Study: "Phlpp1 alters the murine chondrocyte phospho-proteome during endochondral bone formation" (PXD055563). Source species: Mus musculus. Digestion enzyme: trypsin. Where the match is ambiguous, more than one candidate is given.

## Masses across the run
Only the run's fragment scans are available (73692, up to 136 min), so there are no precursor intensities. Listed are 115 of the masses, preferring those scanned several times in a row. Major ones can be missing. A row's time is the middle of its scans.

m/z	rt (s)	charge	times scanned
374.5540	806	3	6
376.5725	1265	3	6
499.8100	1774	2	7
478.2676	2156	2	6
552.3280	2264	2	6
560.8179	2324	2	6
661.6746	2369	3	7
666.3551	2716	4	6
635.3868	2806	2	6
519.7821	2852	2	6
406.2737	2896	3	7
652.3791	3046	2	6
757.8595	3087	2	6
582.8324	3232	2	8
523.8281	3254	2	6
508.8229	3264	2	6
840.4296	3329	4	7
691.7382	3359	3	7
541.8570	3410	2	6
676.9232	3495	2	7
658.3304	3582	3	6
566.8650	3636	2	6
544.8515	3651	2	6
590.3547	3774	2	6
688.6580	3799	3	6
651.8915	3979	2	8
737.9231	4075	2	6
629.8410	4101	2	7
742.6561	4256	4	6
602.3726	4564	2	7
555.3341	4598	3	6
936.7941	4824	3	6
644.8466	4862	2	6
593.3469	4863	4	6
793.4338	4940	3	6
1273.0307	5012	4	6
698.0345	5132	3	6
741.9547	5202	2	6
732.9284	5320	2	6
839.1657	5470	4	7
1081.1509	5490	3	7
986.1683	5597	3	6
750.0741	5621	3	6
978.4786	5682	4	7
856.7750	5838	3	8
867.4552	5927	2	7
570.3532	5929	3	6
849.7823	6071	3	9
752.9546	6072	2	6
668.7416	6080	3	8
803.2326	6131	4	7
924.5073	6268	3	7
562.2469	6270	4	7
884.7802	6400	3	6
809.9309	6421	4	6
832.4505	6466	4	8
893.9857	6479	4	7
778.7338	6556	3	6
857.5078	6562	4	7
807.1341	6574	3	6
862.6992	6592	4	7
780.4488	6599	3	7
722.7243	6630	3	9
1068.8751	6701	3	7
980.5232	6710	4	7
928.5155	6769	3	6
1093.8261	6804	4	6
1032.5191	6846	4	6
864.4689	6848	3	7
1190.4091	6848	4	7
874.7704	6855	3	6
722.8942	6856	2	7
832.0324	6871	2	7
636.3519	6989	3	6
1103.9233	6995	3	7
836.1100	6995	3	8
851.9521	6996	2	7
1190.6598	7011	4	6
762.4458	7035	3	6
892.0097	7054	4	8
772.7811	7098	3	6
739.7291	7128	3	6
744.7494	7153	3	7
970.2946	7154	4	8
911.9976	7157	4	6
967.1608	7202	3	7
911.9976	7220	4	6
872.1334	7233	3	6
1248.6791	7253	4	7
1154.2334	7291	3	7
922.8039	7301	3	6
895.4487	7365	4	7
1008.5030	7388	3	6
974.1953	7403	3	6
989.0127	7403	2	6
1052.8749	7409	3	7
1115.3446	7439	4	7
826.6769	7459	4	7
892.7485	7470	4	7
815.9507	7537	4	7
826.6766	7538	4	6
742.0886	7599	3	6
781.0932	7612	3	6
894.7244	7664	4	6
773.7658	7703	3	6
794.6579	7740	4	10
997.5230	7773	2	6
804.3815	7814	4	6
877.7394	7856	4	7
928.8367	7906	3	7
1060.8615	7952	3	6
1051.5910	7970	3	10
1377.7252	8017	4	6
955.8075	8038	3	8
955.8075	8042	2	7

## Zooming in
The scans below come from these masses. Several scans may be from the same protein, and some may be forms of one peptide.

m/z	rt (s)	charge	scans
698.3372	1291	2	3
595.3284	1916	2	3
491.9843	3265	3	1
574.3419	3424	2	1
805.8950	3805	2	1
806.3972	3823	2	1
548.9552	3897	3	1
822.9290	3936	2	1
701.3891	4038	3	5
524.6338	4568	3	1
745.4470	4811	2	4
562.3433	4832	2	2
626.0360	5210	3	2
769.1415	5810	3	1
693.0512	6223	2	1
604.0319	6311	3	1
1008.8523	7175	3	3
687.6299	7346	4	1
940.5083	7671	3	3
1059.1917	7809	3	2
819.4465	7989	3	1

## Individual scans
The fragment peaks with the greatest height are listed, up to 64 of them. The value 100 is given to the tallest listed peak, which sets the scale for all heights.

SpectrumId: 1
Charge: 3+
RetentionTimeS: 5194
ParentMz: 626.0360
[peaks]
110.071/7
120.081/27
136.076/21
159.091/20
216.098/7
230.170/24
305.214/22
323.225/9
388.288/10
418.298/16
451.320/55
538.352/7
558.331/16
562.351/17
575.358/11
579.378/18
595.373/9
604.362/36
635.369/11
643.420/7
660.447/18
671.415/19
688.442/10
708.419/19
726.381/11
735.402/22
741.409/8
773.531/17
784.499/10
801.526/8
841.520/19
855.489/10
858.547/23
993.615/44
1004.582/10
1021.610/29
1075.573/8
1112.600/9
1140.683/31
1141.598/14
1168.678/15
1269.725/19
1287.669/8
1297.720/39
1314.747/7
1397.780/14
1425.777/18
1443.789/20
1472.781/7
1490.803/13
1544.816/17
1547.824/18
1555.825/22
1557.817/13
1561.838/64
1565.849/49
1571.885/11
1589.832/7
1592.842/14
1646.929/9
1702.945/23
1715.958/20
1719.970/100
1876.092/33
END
Possible sequences:
- [TMTpro]-RNIIGYFEQK[TMTpro] | very high, 99%
Protein: Endoplasmic reticulum resident protein 44 (Erp44, Q9D1Q6)
Peak annotations:
mz,ion
451.32,y1
579.38,y2
708.42,y3
855.49,y4
1075.57,y6
575.36,b2
688.44,b3
801.53,b4
858.55,b5
1021.61,b6
1168.68,b7
1297.72,b8
1425.78,b9
562.35,y2-NH3
1397.78,y9-H2O
558.33,b2-NH3
671.42,b3-NH3
784.50,b4-NH3
841.52,b5-NH3
1004.58,b6-NH3
660.45,a3
773.53,a4
993.62,a6
1140.68,a7
1269.73,a8
1876.09,prec
120.08,imm F
136.08,imm Y
305.21,cleaved tag

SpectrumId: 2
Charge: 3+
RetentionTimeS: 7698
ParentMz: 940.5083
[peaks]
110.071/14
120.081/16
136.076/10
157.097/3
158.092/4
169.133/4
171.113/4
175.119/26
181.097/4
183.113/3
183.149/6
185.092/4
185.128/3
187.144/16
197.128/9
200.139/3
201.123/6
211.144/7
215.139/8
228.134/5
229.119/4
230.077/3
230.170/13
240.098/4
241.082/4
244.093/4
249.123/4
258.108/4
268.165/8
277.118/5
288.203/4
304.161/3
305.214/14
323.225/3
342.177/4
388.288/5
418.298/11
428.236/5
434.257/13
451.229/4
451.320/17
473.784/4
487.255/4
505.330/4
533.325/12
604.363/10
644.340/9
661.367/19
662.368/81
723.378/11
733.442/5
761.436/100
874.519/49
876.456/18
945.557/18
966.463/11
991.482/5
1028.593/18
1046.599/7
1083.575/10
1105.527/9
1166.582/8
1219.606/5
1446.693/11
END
Possible sequences:
- [TMTpro]-EVEVLATITLNNLNDNTPLFER | very high, 99%
Protein: FAT atypical cadherin 1 (Fat1, A0A1L1SQU7)
Peak annotations:
mz,ion
175.12,y1
304.16,y2
451.23,y3
661.37,y5
876.46,y7
991.48,y8
1105.53,y9
1446.69,y12
434.26,b1
533.33,b2
662.37,b3
761.44,b4
874.52,b5
945.56,b6
1046.60,b7
158.09,y1-NH3
644.34,y5-NH3
1028.59,b7-H2O
505.33,a2
733.44,a4
183.15,internal PL-CO
185.13,internal LA
187.14,internal TI-CO
197.13,internal TI-H2O
200.14,internal LN-CO
201.12,internal VE-CO
211.14,internal PL
215.14,internal TI
228.13,internal LN
229.12,internal VE
230.08,internal ND
249.12,internal FE-CO
277.12,internal FE
342.18,internal LNN
487.26,internal PLFE
120.08,imm F
305.21,cleaved tag

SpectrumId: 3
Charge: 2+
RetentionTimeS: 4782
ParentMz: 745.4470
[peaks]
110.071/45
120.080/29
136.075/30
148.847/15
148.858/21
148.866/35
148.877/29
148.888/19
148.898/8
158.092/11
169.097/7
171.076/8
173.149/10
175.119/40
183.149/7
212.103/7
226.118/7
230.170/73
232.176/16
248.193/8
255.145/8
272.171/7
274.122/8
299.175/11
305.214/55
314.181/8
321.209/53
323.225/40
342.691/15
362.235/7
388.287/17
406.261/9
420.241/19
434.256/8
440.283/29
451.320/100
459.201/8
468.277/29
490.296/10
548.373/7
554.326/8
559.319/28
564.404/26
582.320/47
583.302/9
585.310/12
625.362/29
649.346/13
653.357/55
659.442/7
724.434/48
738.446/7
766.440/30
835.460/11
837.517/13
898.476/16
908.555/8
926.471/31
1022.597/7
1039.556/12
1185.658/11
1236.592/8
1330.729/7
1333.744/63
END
Possible sequences:
- [TMTpro]-YNALC[Carbamidomethyl]IK[TMTpro] | high, 90%
Protein: Sushi domain containing 5 (Susd5, G3UW60)
Peak annotations:
mz,ion
451.32,y1
564.40,y2
724.43,y3
837.52,y4
908.56,y5
1022.60,y6
468.28,b1
582.32,b2
653.36,b3
766.44,b4
926.47,b5
1039.56,b6
440.28,a1
554.33,a2
625.36,a3
738.45,a4
898.48,a5
459.20,internal NALC[Carbamidomethyl]
136.08,imm Y
305.21,cleaved tag

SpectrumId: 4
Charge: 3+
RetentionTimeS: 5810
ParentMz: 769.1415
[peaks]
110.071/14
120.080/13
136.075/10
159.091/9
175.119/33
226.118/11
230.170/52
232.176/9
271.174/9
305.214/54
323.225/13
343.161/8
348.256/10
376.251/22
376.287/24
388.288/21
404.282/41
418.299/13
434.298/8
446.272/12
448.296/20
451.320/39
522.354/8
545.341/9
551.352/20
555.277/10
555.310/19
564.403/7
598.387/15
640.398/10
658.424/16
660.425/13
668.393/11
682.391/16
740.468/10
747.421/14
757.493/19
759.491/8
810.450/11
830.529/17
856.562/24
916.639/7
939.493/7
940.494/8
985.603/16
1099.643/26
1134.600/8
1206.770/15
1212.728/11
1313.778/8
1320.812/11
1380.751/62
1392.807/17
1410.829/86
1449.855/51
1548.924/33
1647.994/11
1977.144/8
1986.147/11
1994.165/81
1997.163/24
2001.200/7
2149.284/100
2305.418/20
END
Possible sequences:
- [TMTpro]-ASK[TMTpro]PTLNEVVIVSAIR | very high, 99%
Protein: Acetyl-CoA acetyltransferase, mitochondrial (Acat1, Q8QZT1)
Peak annotations:
mz,ion
175.12,y1
446.27,y4
545.34,y5
658.42,y6
757.49,y7
856.56,y8
985.60,y9
1099.64,y10
1212.73,y11
1313.78,y12
1410.83,y13
376.25,b1
448.30,b3(2+)
1206.77,b6
1320.81,b7
1449.86,b8
1548.92,b9
1647.99,b10
271.17,y2-NH3
740.47,y7-NH3
2001.20,b14-NH3
348.26,a1
2305.42,prec
343.16,internal NEV
555.28,internal PTLNE
305.21,cleaved tag

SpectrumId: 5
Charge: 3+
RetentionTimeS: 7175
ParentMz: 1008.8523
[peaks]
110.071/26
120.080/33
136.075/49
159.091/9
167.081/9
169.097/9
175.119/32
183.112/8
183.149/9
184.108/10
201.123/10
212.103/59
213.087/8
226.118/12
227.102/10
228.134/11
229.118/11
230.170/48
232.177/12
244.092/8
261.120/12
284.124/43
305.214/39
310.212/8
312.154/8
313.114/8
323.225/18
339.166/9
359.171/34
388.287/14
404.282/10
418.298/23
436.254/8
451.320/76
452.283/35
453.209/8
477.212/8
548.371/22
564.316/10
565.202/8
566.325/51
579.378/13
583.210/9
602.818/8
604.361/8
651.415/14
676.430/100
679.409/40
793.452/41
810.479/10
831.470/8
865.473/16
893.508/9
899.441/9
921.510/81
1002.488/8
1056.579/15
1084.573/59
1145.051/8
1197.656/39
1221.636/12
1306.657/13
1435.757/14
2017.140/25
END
Possible sequences:
- [TMTpro]-FNLNQYLPNFYPADMSEPQK[TMTpro] | very high, 99%
Protein: FAT atypical cadherin 1 (Fat1, A0A1L1SQU7)
Peak annotations:
mz,ion
451.32,y1
579.38,y2
676.43,y3
1306.66,y9
452.28,b1
566.33,b2
679.41,b3
793.45,b4
921.51,b5
1084.57,b6
1197.66,b7
651.42,a3
1056.58,a6
169.10,internal PA
184.11,internal PN-CO
212.10,internal PN
226.12,internal PQ
227.10,internal EP
228.13,internal NL
284.12,internal PAD
359.17,internal PNF
120.08,imm F
136.08,imm Y
305.21,cleaved tag

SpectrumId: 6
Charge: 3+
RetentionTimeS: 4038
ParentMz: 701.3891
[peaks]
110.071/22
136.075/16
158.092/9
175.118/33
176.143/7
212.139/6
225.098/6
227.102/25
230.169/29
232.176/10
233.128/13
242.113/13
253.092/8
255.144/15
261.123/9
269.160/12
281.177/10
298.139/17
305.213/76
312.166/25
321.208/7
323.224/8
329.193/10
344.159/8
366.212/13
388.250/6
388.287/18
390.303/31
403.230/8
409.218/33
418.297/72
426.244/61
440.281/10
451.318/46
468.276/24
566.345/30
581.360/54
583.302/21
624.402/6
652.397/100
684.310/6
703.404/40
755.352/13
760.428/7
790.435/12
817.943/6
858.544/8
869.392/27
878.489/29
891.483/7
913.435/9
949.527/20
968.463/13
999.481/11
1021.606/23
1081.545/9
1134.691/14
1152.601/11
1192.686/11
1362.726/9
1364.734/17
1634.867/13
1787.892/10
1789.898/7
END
Possible sequences:
- [TMTpro]-YN[Deamidated]GDNVIYK[TMTpro]PPGR | very high, 99%
Protein: Endoplasmic reticulum resident protein 44 (Erp44, Q9D1Q6)
Peak annotations:
mz,ion
175.12,y1
329.19,y3
426.24,y4
858.54,y5
1021.61,y6
1134.69,y7
760.43,y11(2+)
1634.87,y12
817.94,y12(2+)
468.28,b1
583.30,b2
755.35,b4
869.39,b5
968.46,b6
1081.55,b7
158.09,y1-NH3
312.17,y3-NH3
409.22,y4-NH3
440.28,a1
136.08,imm Y
305.21,cleaved tag

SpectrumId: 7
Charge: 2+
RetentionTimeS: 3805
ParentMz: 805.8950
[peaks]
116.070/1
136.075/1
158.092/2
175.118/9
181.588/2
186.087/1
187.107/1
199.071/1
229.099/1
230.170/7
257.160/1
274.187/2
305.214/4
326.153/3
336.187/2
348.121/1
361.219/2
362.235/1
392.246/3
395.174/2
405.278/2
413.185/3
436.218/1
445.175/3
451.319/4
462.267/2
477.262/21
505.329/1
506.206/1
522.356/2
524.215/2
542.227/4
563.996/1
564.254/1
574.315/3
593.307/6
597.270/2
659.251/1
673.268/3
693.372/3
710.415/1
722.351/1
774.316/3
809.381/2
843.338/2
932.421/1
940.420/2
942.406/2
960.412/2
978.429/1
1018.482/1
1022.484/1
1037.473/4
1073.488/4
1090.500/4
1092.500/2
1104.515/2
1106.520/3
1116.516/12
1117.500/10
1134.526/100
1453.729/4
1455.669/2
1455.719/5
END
Possible sequences:
- [TMTpro]-GDPPMSEMTSVR | very high, 99%
Protein: FAT atypical cadherin 1 (Fat1, A0A1L1SQU7)
Peak annotations:
mz,ion
175.12,y1
274.19,y2
361.22,y3
462.27,y4
593.31,y5
722.35,y6
809.38,y7
940.42,y8
1037.47,y9
1134.53,y10
362.24,b1
477.26,b2
574.32,b3
1018.48,b7
158.09,y1-NH3
257.16,y2-NH3
1116.52,y10-H2O
1117.50,y10-NH3
187.11,internal SV
229.10,internal PM
326.15,internal PPM
348.12,internal MSE
413.19,internal PPMS
445.18,internal PMSE
542.23,internal PPMSE
673.27,internal PPMSEM
305.21,cleaved tag

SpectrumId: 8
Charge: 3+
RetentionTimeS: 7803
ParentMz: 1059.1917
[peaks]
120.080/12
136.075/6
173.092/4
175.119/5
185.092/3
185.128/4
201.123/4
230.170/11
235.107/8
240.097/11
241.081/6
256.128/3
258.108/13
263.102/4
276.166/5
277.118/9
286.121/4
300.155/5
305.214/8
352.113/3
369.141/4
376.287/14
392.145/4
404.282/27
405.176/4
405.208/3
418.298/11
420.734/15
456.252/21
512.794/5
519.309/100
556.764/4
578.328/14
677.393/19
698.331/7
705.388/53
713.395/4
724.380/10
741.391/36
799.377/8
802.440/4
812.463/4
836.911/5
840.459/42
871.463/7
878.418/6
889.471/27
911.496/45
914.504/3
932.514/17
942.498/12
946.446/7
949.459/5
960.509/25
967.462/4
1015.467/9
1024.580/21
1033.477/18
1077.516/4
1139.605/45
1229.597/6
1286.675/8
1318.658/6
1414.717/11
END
Possible sequences:
- [TMTpro]-DYDTFSPVAEDISLLQQASSALDETR | high, 90%
Protein: Activating signal cointegrator 1 complex subunit 2 (Ascc2, Q91WR3)
Peak annotations:
mz,ion
175.12,y1
276.17,y2
405.21,y3
878.42,y8
949.46,y9
1077.52,y10
1318.66,y12
698.33,b3
799.38,b4
946.45,b5
1033.48,b6
1229.60,b8
1414.72,y13-NH3
1015.47,b6-H2O
120.08,imm F
136.08,imm Y
305.21,cleaved tag

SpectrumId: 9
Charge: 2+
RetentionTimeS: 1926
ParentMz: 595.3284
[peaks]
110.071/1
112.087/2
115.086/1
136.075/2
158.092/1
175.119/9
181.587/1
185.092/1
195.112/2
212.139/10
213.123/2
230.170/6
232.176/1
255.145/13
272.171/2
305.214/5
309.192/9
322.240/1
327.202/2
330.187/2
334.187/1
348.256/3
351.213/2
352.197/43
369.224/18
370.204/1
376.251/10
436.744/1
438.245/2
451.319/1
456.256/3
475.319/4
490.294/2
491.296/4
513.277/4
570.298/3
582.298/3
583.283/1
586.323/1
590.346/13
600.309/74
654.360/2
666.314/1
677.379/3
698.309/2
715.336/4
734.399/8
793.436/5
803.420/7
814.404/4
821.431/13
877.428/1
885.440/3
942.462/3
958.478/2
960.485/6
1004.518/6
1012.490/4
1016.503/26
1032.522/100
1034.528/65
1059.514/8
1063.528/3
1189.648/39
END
Possible sequences:
- [TMTpro]-AVDSGSPPR | very high, 99%
Protein: FAT atypical cadherin 1 (Fat1, A0A1L1SQU7)
Peak annotations:
mz,ion
175.12,y1
272.17,y2
369.22,y3
456.26,y4
513.28,y5
600.31,y6
715.34,y7
814.40,y8
376.25,b1
475.32,b2
590.35,b3
677.38,b4
734.40,b5
821.43,b6
158.09,y1-NH3
255.15,y2-NH3
351.21,y3-H2O
352.20,y3-NH3
438.25,y4-H2O
582.30,y6-H2O
583.28,y6-NH3
698.31,y7-NH3
803.42,b6-H2O
348.26,a1
793.44,a6
586.32,prec-H2O(2+)
1189.65,prec
185.09,internal SP
195.11,internal PP
112.09,imm R-NH3
305.21,cleaved tag

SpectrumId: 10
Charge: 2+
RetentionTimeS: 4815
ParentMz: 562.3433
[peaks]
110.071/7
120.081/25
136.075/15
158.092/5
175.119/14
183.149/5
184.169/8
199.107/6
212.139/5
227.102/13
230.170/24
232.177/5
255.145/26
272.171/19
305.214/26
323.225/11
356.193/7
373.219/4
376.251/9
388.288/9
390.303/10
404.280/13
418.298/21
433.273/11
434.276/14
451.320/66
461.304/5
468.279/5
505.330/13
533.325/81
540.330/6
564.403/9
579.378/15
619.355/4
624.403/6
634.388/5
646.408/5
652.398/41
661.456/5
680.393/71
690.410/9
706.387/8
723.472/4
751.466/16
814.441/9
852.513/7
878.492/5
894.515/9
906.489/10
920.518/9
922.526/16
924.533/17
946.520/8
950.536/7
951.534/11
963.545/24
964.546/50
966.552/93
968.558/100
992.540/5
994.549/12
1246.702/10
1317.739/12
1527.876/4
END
Possible sequences:
- [TMTpro]-LSFVTPR | very high, 99%
Protein: FAT atypical cadherin 1 (Fat1, A0A1L1SQU7)
Peak annotations:
mz,ion
175.12,y1
272.17,y2
373.22,y3
619.36,y5
706.39,y6
418.30,b1
505.33,b2
652.40,b3
751.47,b4
852.51,b5
158.09,y1-NH3
255.15,y2-NH3
356.19,y3-NH3
634.39,b3-H2O
390.30,a1
624.40,a3
723.47,a4
120.08,imm F
305.21,cleaved tag

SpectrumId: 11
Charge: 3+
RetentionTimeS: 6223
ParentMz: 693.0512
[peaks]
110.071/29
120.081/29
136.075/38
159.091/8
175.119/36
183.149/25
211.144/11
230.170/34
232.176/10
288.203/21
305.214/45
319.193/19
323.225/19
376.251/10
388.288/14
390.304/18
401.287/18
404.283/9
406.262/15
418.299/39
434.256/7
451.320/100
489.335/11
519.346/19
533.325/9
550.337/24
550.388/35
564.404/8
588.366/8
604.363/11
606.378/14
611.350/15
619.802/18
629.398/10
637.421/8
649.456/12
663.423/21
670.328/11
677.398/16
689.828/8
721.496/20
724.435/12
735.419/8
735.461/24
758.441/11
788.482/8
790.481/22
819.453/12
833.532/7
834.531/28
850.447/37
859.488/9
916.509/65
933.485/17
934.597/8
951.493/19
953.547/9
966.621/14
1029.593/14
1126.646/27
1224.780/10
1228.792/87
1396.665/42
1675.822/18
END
Possible sequences:
- [TMTpro]-TISEDTPIGTEIDLIR | very high, 99%
Protein: FAT atypical cadherin 1 (Fat1, A0A1L1SQU7)
Peak annotations:
mz,ion
175.12,y1
288.20,y2
401.29,y3
629.40,y5
758.44,y6
859.49,y7
916.51,y8
1029.59,y9
1126.65,y10
406.26,b1
519.35,b2
606.38,b3
735.42,b4
850.45,b5
951.49,b6
588.37,b3-H2O
933.49,b6-H2O
305.21,cleaved tag

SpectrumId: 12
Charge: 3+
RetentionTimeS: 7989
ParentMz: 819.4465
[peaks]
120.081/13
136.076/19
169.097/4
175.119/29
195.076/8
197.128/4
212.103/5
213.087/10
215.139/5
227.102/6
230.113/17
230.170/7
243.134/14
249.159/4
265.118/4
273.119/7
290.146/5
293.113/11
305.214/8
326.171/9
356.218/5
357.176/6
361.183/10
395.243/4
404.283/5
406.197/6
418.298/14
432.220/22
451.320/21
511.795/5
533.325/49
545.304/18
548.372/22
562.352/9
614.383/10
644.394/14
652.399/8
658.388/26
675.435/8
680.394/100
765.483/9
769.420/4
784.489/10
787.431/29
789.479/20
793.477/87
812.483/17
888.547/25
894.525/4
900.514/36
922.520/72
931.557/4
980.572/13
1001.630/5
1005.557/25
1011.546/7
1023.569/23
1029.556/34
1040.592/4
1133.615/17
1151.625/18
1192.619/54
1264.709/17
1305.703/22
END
Possible sequences:
- [TMTpro]-LDFLETQLYELEILAADR | very high, 99%
Protein: FAT atypical cadherin 1 (Fat1, A0A1L1SQU7)
Peak annotations:
mz,ion
175.12,y1
290.15,y2
361.18,y3
432.22,y4
545.30,y5
658.39,y6
787.43,y7
900.51,y8
1029.56,y9
1192.62,y10
1305.70,y11
418.30,b1
533.33,b2
680.39,b3
793.48,b4
922.52,b5
1023.57,b6
1151.63,b7
1264.71,b8
273.12,y2-NH3
769.42,y7-H2O
1011.55,y9-H2O
1005.56,b6-H2O
1133.62,b7-H2O
652.40,a3
765.48,a4
894.53,a5
212.10,internal TQ-H2O
215.14,internal LE-CO
230.11,internal TQ
243.13,internal LE
265.12,internal YE-CO
293.11,internal YE
356.22,internal LEI
406.20,internal LYE
120.08,imm F
136.08,imm Y
305.21,cleaved tag

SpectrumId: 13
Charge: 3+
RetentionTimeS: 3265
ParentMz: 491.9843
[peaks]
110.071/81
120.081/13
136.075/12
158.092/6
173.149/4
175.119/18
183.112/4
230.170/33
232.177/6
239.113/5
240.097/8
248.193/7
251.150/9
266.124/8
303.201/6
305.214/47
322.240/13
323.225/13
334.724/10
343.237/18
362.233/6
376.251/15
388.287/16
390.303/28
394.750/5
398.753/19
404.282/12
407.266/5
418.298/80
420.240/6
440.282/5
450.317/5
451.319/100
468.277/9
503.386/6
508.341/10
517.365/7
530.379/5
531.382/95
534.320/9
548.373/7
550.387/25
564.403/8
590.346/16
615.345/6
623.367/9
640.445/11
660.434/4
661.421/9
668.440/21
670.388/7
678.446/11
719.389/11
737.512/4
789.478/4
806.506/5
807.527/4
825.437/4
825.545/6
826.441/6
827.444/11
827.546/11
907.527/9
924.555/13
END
Possible sequences:
- [TMTpro]-ILHQQVK[TMTpro] | very high, 99%
Protein: Vam6/Vps39-like protein (Vps39, Q8R5L3) (or a close relative)
Peak annotations:
mz,ion
451.32,y1
550.39,y2
678.45,y3
806.51,y4
418.30,b1
531.38,b2
668.44,b3
334.72,b3(2+)
398.75,b4(2+)
924.56,b5
660.43,y3-H2O
661.42,y3-NH3
789.48,y4-NH3
907.53,b5-NH3
390.30,a1
503.39,a2
640.45,a3
251.15,internal LH
266.12,internal HQ
110.07,imm H
305.21,cleaved tag

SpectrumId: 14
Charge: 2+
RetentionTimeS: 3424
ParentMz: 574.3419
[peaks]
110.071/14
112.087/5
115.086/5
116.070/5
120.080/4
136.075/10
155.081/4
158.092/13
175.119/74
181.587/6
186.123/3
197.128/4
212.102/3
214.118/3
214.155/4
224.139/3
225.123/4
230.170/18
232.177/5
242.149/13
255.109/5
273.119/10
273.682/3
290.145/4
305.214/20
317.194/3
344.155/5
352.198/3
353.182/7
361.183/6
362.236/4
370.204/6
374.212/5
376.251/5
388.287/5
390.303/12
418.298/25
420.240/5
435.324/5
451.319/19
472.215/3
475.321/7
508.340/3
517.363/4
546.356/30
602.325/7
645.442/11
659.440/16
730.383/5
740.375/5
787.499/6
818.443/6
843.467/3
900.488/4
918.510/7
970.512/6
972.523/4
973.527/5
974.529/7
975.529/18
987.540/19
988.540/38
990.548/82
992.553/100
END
Possible sequences:
- [TMTpro]-LQLQADR | high, 85%
Protein: DNA repair protein RAD50 (Rad50, P70388)
Peak annotations:
mz,ion
175.12,y1
290.15,y2
361.18,y3
602.33,y5
730.38,y6
418.30,b1
546.36,b2
659.44,b3
787.50,b4
158.09,y1-NH3
273.12,y2-NH3
344.16,y3-NH3
472.22,y4-NH3
390.30,a1
112.09,imm R-NH3
305.21,cleaved tag

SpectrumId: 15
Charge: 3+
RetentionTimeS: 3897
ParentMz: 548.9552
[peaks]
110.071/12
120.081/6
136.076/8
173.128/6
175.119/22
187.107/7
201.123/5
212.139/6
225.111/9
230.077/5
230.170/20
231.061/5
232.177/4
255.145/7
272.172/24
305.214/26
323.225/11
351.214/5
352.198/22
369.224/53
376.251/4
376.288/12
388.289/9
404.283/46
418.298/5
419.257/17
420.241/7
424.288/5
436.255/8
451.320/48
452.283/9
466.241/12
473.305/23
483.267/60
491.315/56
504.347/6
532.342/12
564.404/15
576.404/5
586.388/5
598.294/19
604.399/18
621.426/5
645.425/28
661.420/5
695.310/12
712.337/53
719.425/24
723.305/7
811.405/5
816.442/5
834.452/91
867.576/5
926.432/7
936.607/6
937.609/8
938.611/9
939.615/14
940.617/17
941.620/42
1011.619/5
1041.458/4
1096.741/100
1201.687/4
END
Possible sequences:
- [TMTpro]-VSLDDVNDNPPR | very high, 99%
Protein: FAT atypical cadherin 1 (Fat1, A0A1L1SQU7)
Peak annotations:
mz,ion
175.12,y1
272.17,y2
369.22,y3
483.27,y4
598.29,y5
712.34,y6
811.41,y7
926.43,y8
1041.46,y9
404.28,b1
491.32,b2
604.40,b3
719.43,b4
834.45,b5
255.15,y2-NH3
351.21,y3-H2O
352.20,y3-NH3
466.24,y4-NH3
695.31,y6-NH3
473.31,b2-H2O
586.39,b3-H2O
816.44,b5-H2O
376.29,a1
576.40,a3
173.13,internal SL-CO
201.12,internal SL
230.08,internal ND
231.06,internal DD
305.21,cleaved tag

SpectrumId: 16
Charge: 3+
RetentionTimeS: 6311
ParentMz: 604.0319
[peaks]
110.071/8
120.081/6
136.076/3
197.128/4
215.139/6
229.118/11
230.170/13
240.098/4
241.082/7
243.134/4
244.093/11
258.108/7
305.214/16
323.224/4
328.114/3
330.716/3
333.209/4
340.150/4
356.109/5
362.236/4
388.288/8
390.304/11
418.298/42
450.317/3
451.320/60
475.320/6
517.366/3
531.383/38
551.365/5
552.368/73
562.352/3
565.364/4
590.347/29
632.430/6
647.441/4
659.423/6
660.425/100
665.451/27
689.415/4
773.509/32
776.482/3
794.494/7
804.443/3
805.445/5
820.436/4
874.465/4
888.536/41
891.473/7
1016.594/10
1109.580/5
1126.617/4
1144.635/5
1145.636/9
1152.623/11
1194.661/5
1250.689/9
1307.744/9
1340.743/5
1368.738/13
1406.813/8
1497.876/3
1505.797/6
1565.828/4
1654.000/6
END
Possible sequences:
- [TMTpro]-ILELDQELTK[TMTpro] | very high, 99%
Protein: DNA repair protein RAD50 (Rad50, P70388)
Peak annotations:
mz,ion
451.32,y1
552.37,y2
665.45,y3
794.49,y4
418.30,b1
531.38,b2
660.43,b3
773.51,b4
888.54,b5
1016.59,b6
1145.64,b7
647.44,y3-H2O
776.48,y4-H2O
390.30,a1
632.43,a3
197.13,internal LT-H2O
215.14,internal LT
229.12,internal LD
240.10,internal QE-H2O
243.13,internal LE
244.09,internal DQ
258.11,internal QE
305.21,cleaved tag

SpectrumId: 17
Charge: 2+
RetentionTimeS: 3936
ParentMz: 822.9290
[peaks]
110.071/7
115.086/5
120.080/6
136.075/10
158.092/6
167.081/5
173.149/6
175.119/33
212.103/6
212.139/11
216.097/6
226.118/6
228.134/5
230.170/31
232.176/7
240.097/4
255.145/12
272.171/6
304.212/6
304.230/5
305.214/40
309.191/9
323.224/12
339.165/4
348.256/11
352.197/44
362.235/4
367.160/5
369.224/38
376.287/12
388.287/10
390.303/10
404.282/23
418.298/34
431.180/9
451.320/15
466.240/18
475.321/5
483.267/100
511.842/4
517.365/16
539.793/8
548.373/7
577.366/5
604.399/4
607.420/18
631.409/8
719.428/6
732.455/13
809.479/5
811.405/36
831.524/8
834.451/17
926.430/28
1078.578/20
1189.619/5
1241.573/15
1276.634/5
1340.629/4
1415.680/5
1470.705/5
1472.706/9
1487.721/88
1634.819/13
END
Same neutral mass as scan 15, in a different charge state. Shared peaks include that scan's b4, b5, y1, y2, y3, y4, y7 and y8.
Possible sequences:
- [TMTpro]-VSLDDVNDNPPR | very high, 98%
Protein: FAT atypical cadherin 1 (Fat1, A0A1L1SQU7)
Peak annotations:
mz,ion
175.12,y1
272.17,y2
369.22,y3
483.27,y4
811.41,y7
926.43,y8
1241.57,y11
404.28,b1
604.40,b3
719.43,b4
834.45,b5
1276.63,b9
158.09,y1-NH3
255.15,y2-NH3
352.20,y3-NH3
466.24,y4-NH3
376.29,a1
212.10,internal NP
431.18,internal SLDD
305.21,cleaved tag

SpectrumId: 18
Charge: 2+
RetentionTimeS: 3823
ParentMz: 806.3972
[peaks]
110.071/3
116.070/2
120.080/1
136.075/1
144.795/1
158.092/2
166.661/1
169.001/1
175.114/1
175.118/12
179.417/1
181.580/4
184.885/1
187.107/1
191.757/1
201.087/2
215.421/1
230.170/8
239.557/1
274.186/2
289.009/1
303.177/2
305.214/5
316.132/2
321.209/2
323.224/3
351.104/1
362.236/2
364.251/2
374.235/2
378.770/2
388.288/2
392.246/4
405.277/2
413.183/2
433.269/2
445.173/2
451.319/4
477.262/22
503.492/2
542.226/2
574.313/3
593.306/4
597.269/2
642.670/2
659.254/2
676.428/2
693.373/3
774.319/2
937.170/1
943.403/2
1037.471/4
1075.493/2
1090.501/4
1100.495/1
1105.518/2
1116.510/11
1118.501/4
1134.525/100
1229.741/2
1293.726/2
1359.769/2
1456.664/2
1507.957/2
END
Possible sequences:
- [TMTpro]-GDPPMSEMTSVR as its M+1 isotope | very high, 99%
Protein: FAT atypical cadherin 1 (Fat1, A0A1L1SQU7)
Peak annotations:
mz,ion
175.12,y1
274.19,y2
593.31,y5
1037.47,y9
1134.53,y10
362.24,b1
477.26,b2
574.31,b3
158.09,y1-NH3
1116.51,y10-H2O
187.11,internal SV
316.13,internal PMS
413.18,internal PPMS
445.17,internal PMSE
542.23,internal PPMSE
305.21,cleaved tag

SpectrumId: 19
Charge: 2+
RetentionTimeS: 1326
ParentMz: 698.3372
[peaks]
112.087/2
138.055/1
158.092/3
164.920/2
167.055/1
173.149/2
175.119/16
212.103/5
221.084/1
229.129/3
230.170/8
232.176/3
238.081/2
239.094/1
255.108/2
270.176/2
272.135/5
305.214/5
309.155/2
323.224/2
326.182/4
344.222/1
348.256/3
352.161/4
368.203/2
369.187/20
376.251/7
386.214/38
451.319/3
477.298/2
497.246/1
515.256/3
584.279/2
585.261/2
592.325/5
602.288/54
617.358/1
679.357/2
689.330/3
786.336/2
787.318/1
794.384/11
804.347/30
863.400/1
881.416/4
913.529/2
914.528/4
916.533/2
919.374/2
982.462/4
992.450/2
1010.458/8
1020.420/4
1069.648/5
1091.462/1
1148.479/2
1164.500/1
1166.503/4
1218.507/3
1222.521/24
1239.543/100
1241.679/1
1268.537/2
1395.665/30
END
Possible sequences:
- [TMTpro]-ATDSDSEPNR | very high, 99%
Protein: FAT atypical cadherin 1 (Fat1, A0A1L1SQU7)
Peak annotations:
mz,ion
175.12,y1
386.21,y3
515.26,y4
602.29,y5
804.35,y7
919.37,y8
1020.42,y9
376.25,b1
477.30,b2
592.33,b3
679.36,b4
794.38,b5
881.42,b6
1010.46,b7
158.09,y1-NH3
272.14,y2-NH3
368.20,y3-H2O
369.19,y3-NH3
497.25,y4-H2O
584.28,y5-H2O
585.26,y5-NH3
786.34,y7-H2O
787.32,y7-NH3
863.40,b6-H2O
992.45,b7-H2O
348.26,a1
982.46,a7
689.33,prec-H2O(2+)
1395.67,prec
212.10,internal PN
112.09,imm R-NH3
305.21,cleaved tag

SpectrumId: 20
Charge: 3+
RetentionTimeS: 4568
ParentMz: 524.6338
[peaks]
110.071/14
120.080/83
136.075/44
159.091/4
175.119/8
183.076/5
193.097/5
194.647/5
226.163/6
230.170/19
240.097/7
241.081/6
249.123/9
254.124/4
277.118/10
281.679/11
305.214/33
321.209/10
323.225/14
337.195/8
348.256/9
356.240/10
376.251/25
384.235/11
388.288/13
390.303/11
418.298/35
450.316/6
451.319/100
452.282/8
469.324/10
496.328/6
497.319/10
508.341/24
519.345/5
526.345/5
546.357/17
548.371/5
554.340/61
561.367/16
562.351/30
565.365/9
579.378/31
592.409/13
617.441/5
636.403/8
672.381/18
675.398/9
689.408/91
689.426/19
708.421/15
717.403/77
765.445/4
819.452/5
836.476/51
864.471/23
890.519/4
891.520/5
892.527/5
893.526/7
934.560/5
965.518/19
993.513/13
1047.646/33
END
Against scan 1, the neutral mass is about 304.21 Da lighter. Recurring here: scan 1's y1, y2 and y3. Shifted by that mass: that scan's b3 to 384.24, b4 to 497.32, b5 to 554.34, b6 to 717.40, b7 to 864.47.
Possible sequences:
- RNIIGYFEQK[TMTpro] | very high, 99%
Protein: Endoplasmic reticulum resident protein 44 (Erp44, Q9D1Q6)
Peak annotations:
mz,ion
451.32,y1
226.16,y1(2+)
579.38,y2
708.42,y3
384.24,b3
497.32,b4
554.34,b5
717.40,b6
864.47,b7
993.51,b8
561.37,y2-H2O
562.35,y2-NH3
281.68,y2-NH3(2+)
254.12,b2-NH3
356.24,a3
469.32,a4
526.35,a5
689.41,a6
836.48,a7
965.52,a8
249.12,internal FE-CO
277.12,internal FE
120.08,imm F
136.08,imm Y
305.21,cleaved tag

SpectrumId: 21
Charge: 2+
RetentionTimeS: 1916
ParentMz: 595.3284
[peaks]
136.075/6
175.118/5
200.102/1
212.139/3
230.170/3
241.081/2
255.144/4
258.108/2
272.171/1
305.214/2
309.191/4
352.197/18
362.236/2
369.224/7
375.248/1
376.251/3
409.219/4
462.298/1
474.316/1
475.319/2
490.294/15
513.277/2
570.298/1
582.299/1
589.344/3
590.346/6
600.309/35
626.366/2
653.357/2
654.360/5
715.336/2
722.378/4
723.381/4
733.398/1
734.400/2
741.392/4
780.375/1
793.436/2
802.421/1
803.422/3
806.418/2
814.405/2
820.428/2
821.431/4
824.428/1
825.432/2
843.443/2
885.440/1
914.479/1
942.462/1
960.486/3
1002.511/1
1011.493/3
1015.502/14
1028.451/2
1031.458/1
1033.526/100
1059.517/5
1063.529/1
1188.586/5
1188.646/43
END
The same precursor as scan 9 and at about the same time. The peaks in common include that scan's b6, y1, y2, y3, y5, y6, y7 and y8.
Possible sequences:
- [TMTpro]-AVDSGSPPR | very high, 99%
Protein: FAT atypical cadherin 1 (Fat1, A0A1L1SQU7)
Peak annotations:
mz,ion
175.12,y1
272.17,y2
369.22,y3
513.28,y5
600.31,y6
715.34,y7
814.41,y8
376.25,b1
475.32,b2
590.35,b3
734.40,b5
821.43,b6
255.14,y2-NH3
352.20,y3-NH3
582.30,y6-H2O
803.42,b6-H2O
793.44,a6
305.21,cleaved tag

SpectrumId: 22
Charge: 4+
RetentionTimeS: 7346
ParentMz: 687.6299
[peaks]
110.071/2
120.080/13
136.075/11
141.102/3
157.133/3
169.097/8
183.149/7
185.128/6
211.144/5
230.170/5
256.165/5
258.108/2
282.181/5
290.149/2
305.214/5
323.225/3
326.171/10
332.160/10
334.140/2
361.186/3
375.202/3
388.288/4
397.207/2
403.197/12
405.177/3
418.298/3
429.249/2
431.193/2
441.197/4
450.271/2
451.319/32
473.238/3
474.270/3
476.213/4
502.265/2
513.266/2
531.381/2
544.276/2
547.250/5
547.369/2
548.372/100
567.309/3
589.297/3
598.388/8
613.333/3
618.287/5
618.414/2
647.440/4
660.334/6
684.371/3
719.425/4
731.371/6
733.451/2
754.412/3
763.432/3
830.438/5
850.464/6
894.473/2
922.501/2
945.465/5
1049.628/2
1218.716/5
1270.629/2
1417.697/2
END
Possible sequences:
- IAAFADAAVDPIDFPLAPAYAVPK[TMTpro] | very high, 99%
Protein: Acetyl-CoA acetyltransferase, mitochondrial (Acat1, Q8QZT1)
Peak annotations:
mz,ion
451.32,y1
548.37,y2
647.44,y3
1049.63,y7
185.13,b2
256.17,b3
474.27,b5
589.30,b6
660.33,b7
731.37,b8
830.44,b9
945.47,b10
1270.63,b13
1417.70,b14
157.13,a2
141.10,internal AP-CO
169.10,internal AP
183.15,internal PI-CO
211.14,internal PI
258.11,internal ADA
282.18,internal PLA
290.15,internal AAF
326.17,internal DPI
332.16,internal PAY
334.14,internal FAD
361.19,internal AAFA
403.20,internal APAY
405.18,internal AFAD
429.25,internal FPLA
441.20,internal DPID
450.27,internal PLAPA
473.24,internal PIDF
502.27,internal PAYAV
613.33,internal PLAPAY
120.08,imm F
136.08,imm Y
305.21,cleaved tag

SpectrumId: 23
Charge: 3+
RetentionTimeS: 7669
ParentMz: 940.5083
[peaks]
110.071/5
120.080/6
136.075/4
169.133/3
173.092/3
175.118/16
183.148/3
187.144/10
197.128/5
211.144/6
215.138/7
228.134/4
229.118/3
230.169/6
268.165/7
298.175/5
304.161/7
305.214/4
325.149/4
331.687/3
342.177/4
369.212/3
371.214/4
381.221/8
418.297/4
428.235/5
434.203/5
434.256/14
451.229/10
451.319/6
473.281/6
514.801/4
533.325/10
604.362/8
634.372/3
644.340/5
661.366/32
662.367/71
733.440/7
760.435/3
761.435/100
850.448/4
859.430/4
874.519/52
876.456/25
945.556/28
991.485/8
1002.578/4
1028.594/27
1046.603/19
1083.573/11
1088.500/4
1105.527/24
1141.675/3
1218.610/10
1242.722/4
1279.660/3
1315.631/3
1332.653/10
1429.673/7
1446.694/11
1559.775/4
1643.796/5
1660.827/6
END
The same precursor as scan 2 and at about the same time. The peaks in common include that scan's y1, y2, y3, y5, y7, y8, y9 and y12.
Possible sequences:
- [TMTpro]-EVEVLATITLNNLNDNTPLFER | very high, 99%
Protein: FAT atypical cadherin 1 (Fat1, A0A1L1SQU7)
Peak annotations:
mz,ion
175.12,y1
304.16,y2
451.23,y3
661.37,y5
876.46,y7
991.49,y8
1105.53,y9
1218.61,y10
1332.65,y11
1446.69,y12
1559.78,y13
1660.83,y14
434.26,b1
533.33,b2
662.37,b3
761.44,b4
874.52,b5
945.56,b6
1046.60,b7
434.20,y3-NH3
644.34,y5-NH3
859.43,y7-NH3
1088.50,y9-NH3
1315.63,y11-NH3
1429.67,y12-NH3
1643.80,y14-NH3
1028.59,b7-H2O
1141.68,b8-H2O
1242.72,b9-H2O
634.37,a3
733.44,a4
173.09,internal AT
183.15,internal PL-CO
187.14,internal TI-CO
197.13,internal TI-H2O
211.14,internal PL
215.14,internal TI
228.13,internal LN
229.12,internal VE
342.18,internal LNN
120.08,imm F
305.21,cleaved tag

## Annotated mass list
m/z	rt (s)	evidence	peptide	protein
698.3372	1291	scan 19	[TMTpro]-ATDSDSEPNR	Fat1
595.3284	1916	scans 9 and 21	[TMTpro]-AVDSGSPPR	Fat1
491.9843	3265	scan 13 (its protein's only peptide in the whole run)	[TMTpro]-ILHQQVK[TMTpro]	Vps39 (or a close relative) (rests on one peptide)
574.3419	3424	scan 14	[TMTpro]-LQLQADR	Rad50
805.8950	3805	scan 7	[TMTpro]-GDPPMSEMTSVR	Fat1
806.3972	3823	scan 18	[TMTpro]-GDPPMSEMTSVR as its M+1 isotope	Fat1
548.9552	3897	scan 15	[TMTpro]-VSLDDVNDNPPR	Fat1
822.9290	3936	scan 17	[TMTpro]-VSLDDVNDNPPR	Fat1
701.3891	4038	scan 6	[TMTpro]-YN[Deamidated]GDNVIYK[TMTpro]PPGR	Erp44
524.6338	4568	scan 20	RNIIGYFEQK[TMTpro]	Erp44
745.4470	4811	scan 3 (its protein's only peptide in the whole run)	[TMTpro]-YNALC[Carbamidomethyl]IK[TMTpro]	Susd5 (rests on one peptide)
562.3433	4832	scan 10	[TMTpro]-LSFVTPR	Fat1
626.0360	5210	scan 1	[TMTpro]-RNIIGYFEQK[TMTpro]	Erp44
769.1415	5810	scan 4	[TMTpro]-ASK[TMTpro]PTLNEVVIVSAIR	Acat1
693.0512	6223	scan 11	[TMTpro]-TISEDTPIGTEIDLIR	Fat1
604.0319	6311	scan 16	[TMTpro]-ILELDQELTK[TMTpro]	Rad50
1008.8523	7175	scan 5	[TMTpro]-FNLNQYLPNFYPADMSEPQK[TMTpro]	Fat1
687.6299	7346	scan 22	IAAFADAAVDPIDFPLAPAYAVPK[TMTpro]	Acat1
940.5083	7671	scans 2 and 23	[TMTpro]-EVEVLATITLNNLNDNTPLFER	Fat1
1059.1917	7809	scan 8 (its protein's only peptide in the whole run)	[TMTpro]-DYDTFSPVAEDISLLQQASSALDETR	Ascc2 (rests on one peptide)
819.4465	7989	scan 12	[TMTpro]-LDFLETQLYELEILAADR	Fat1

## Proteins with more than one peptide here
- Scans 1, 6 and 20: 2 peptides of Endoplasmic reticulum resident protein 44 (Erp44, Q9D1Q6). These scans cover residues 161-170 and 204-216 of its 406 residues.
- Scans 2, 5, 7, 9, 10, 11, 12, 15, 17, 18, 19, 21 and 23: 9 peptides of FAT atypical cadherin 1 (Fat1, A0A1L1SQU7). These scans cover residues 211-228, 551-572, 916-927, 1668-1679, 2332-2341, 2700-2708, 2736-2751, 3792-3798 and 4541-4560 of its 4645 residues.
- Scans 4 and 22: 2 peptides of Acetyl-CoA acetyltransferase, mitochondrial (Acat1, Q8QZT1). These scans cover residues 31-46 and 309-332 of its 424 residues.
- Scans 14 and 16: 2 peptides of DNA repair protein RAD50 (Rad50, P70388). These scans cover residues 353-359 and 474-483 of its 1312 residues.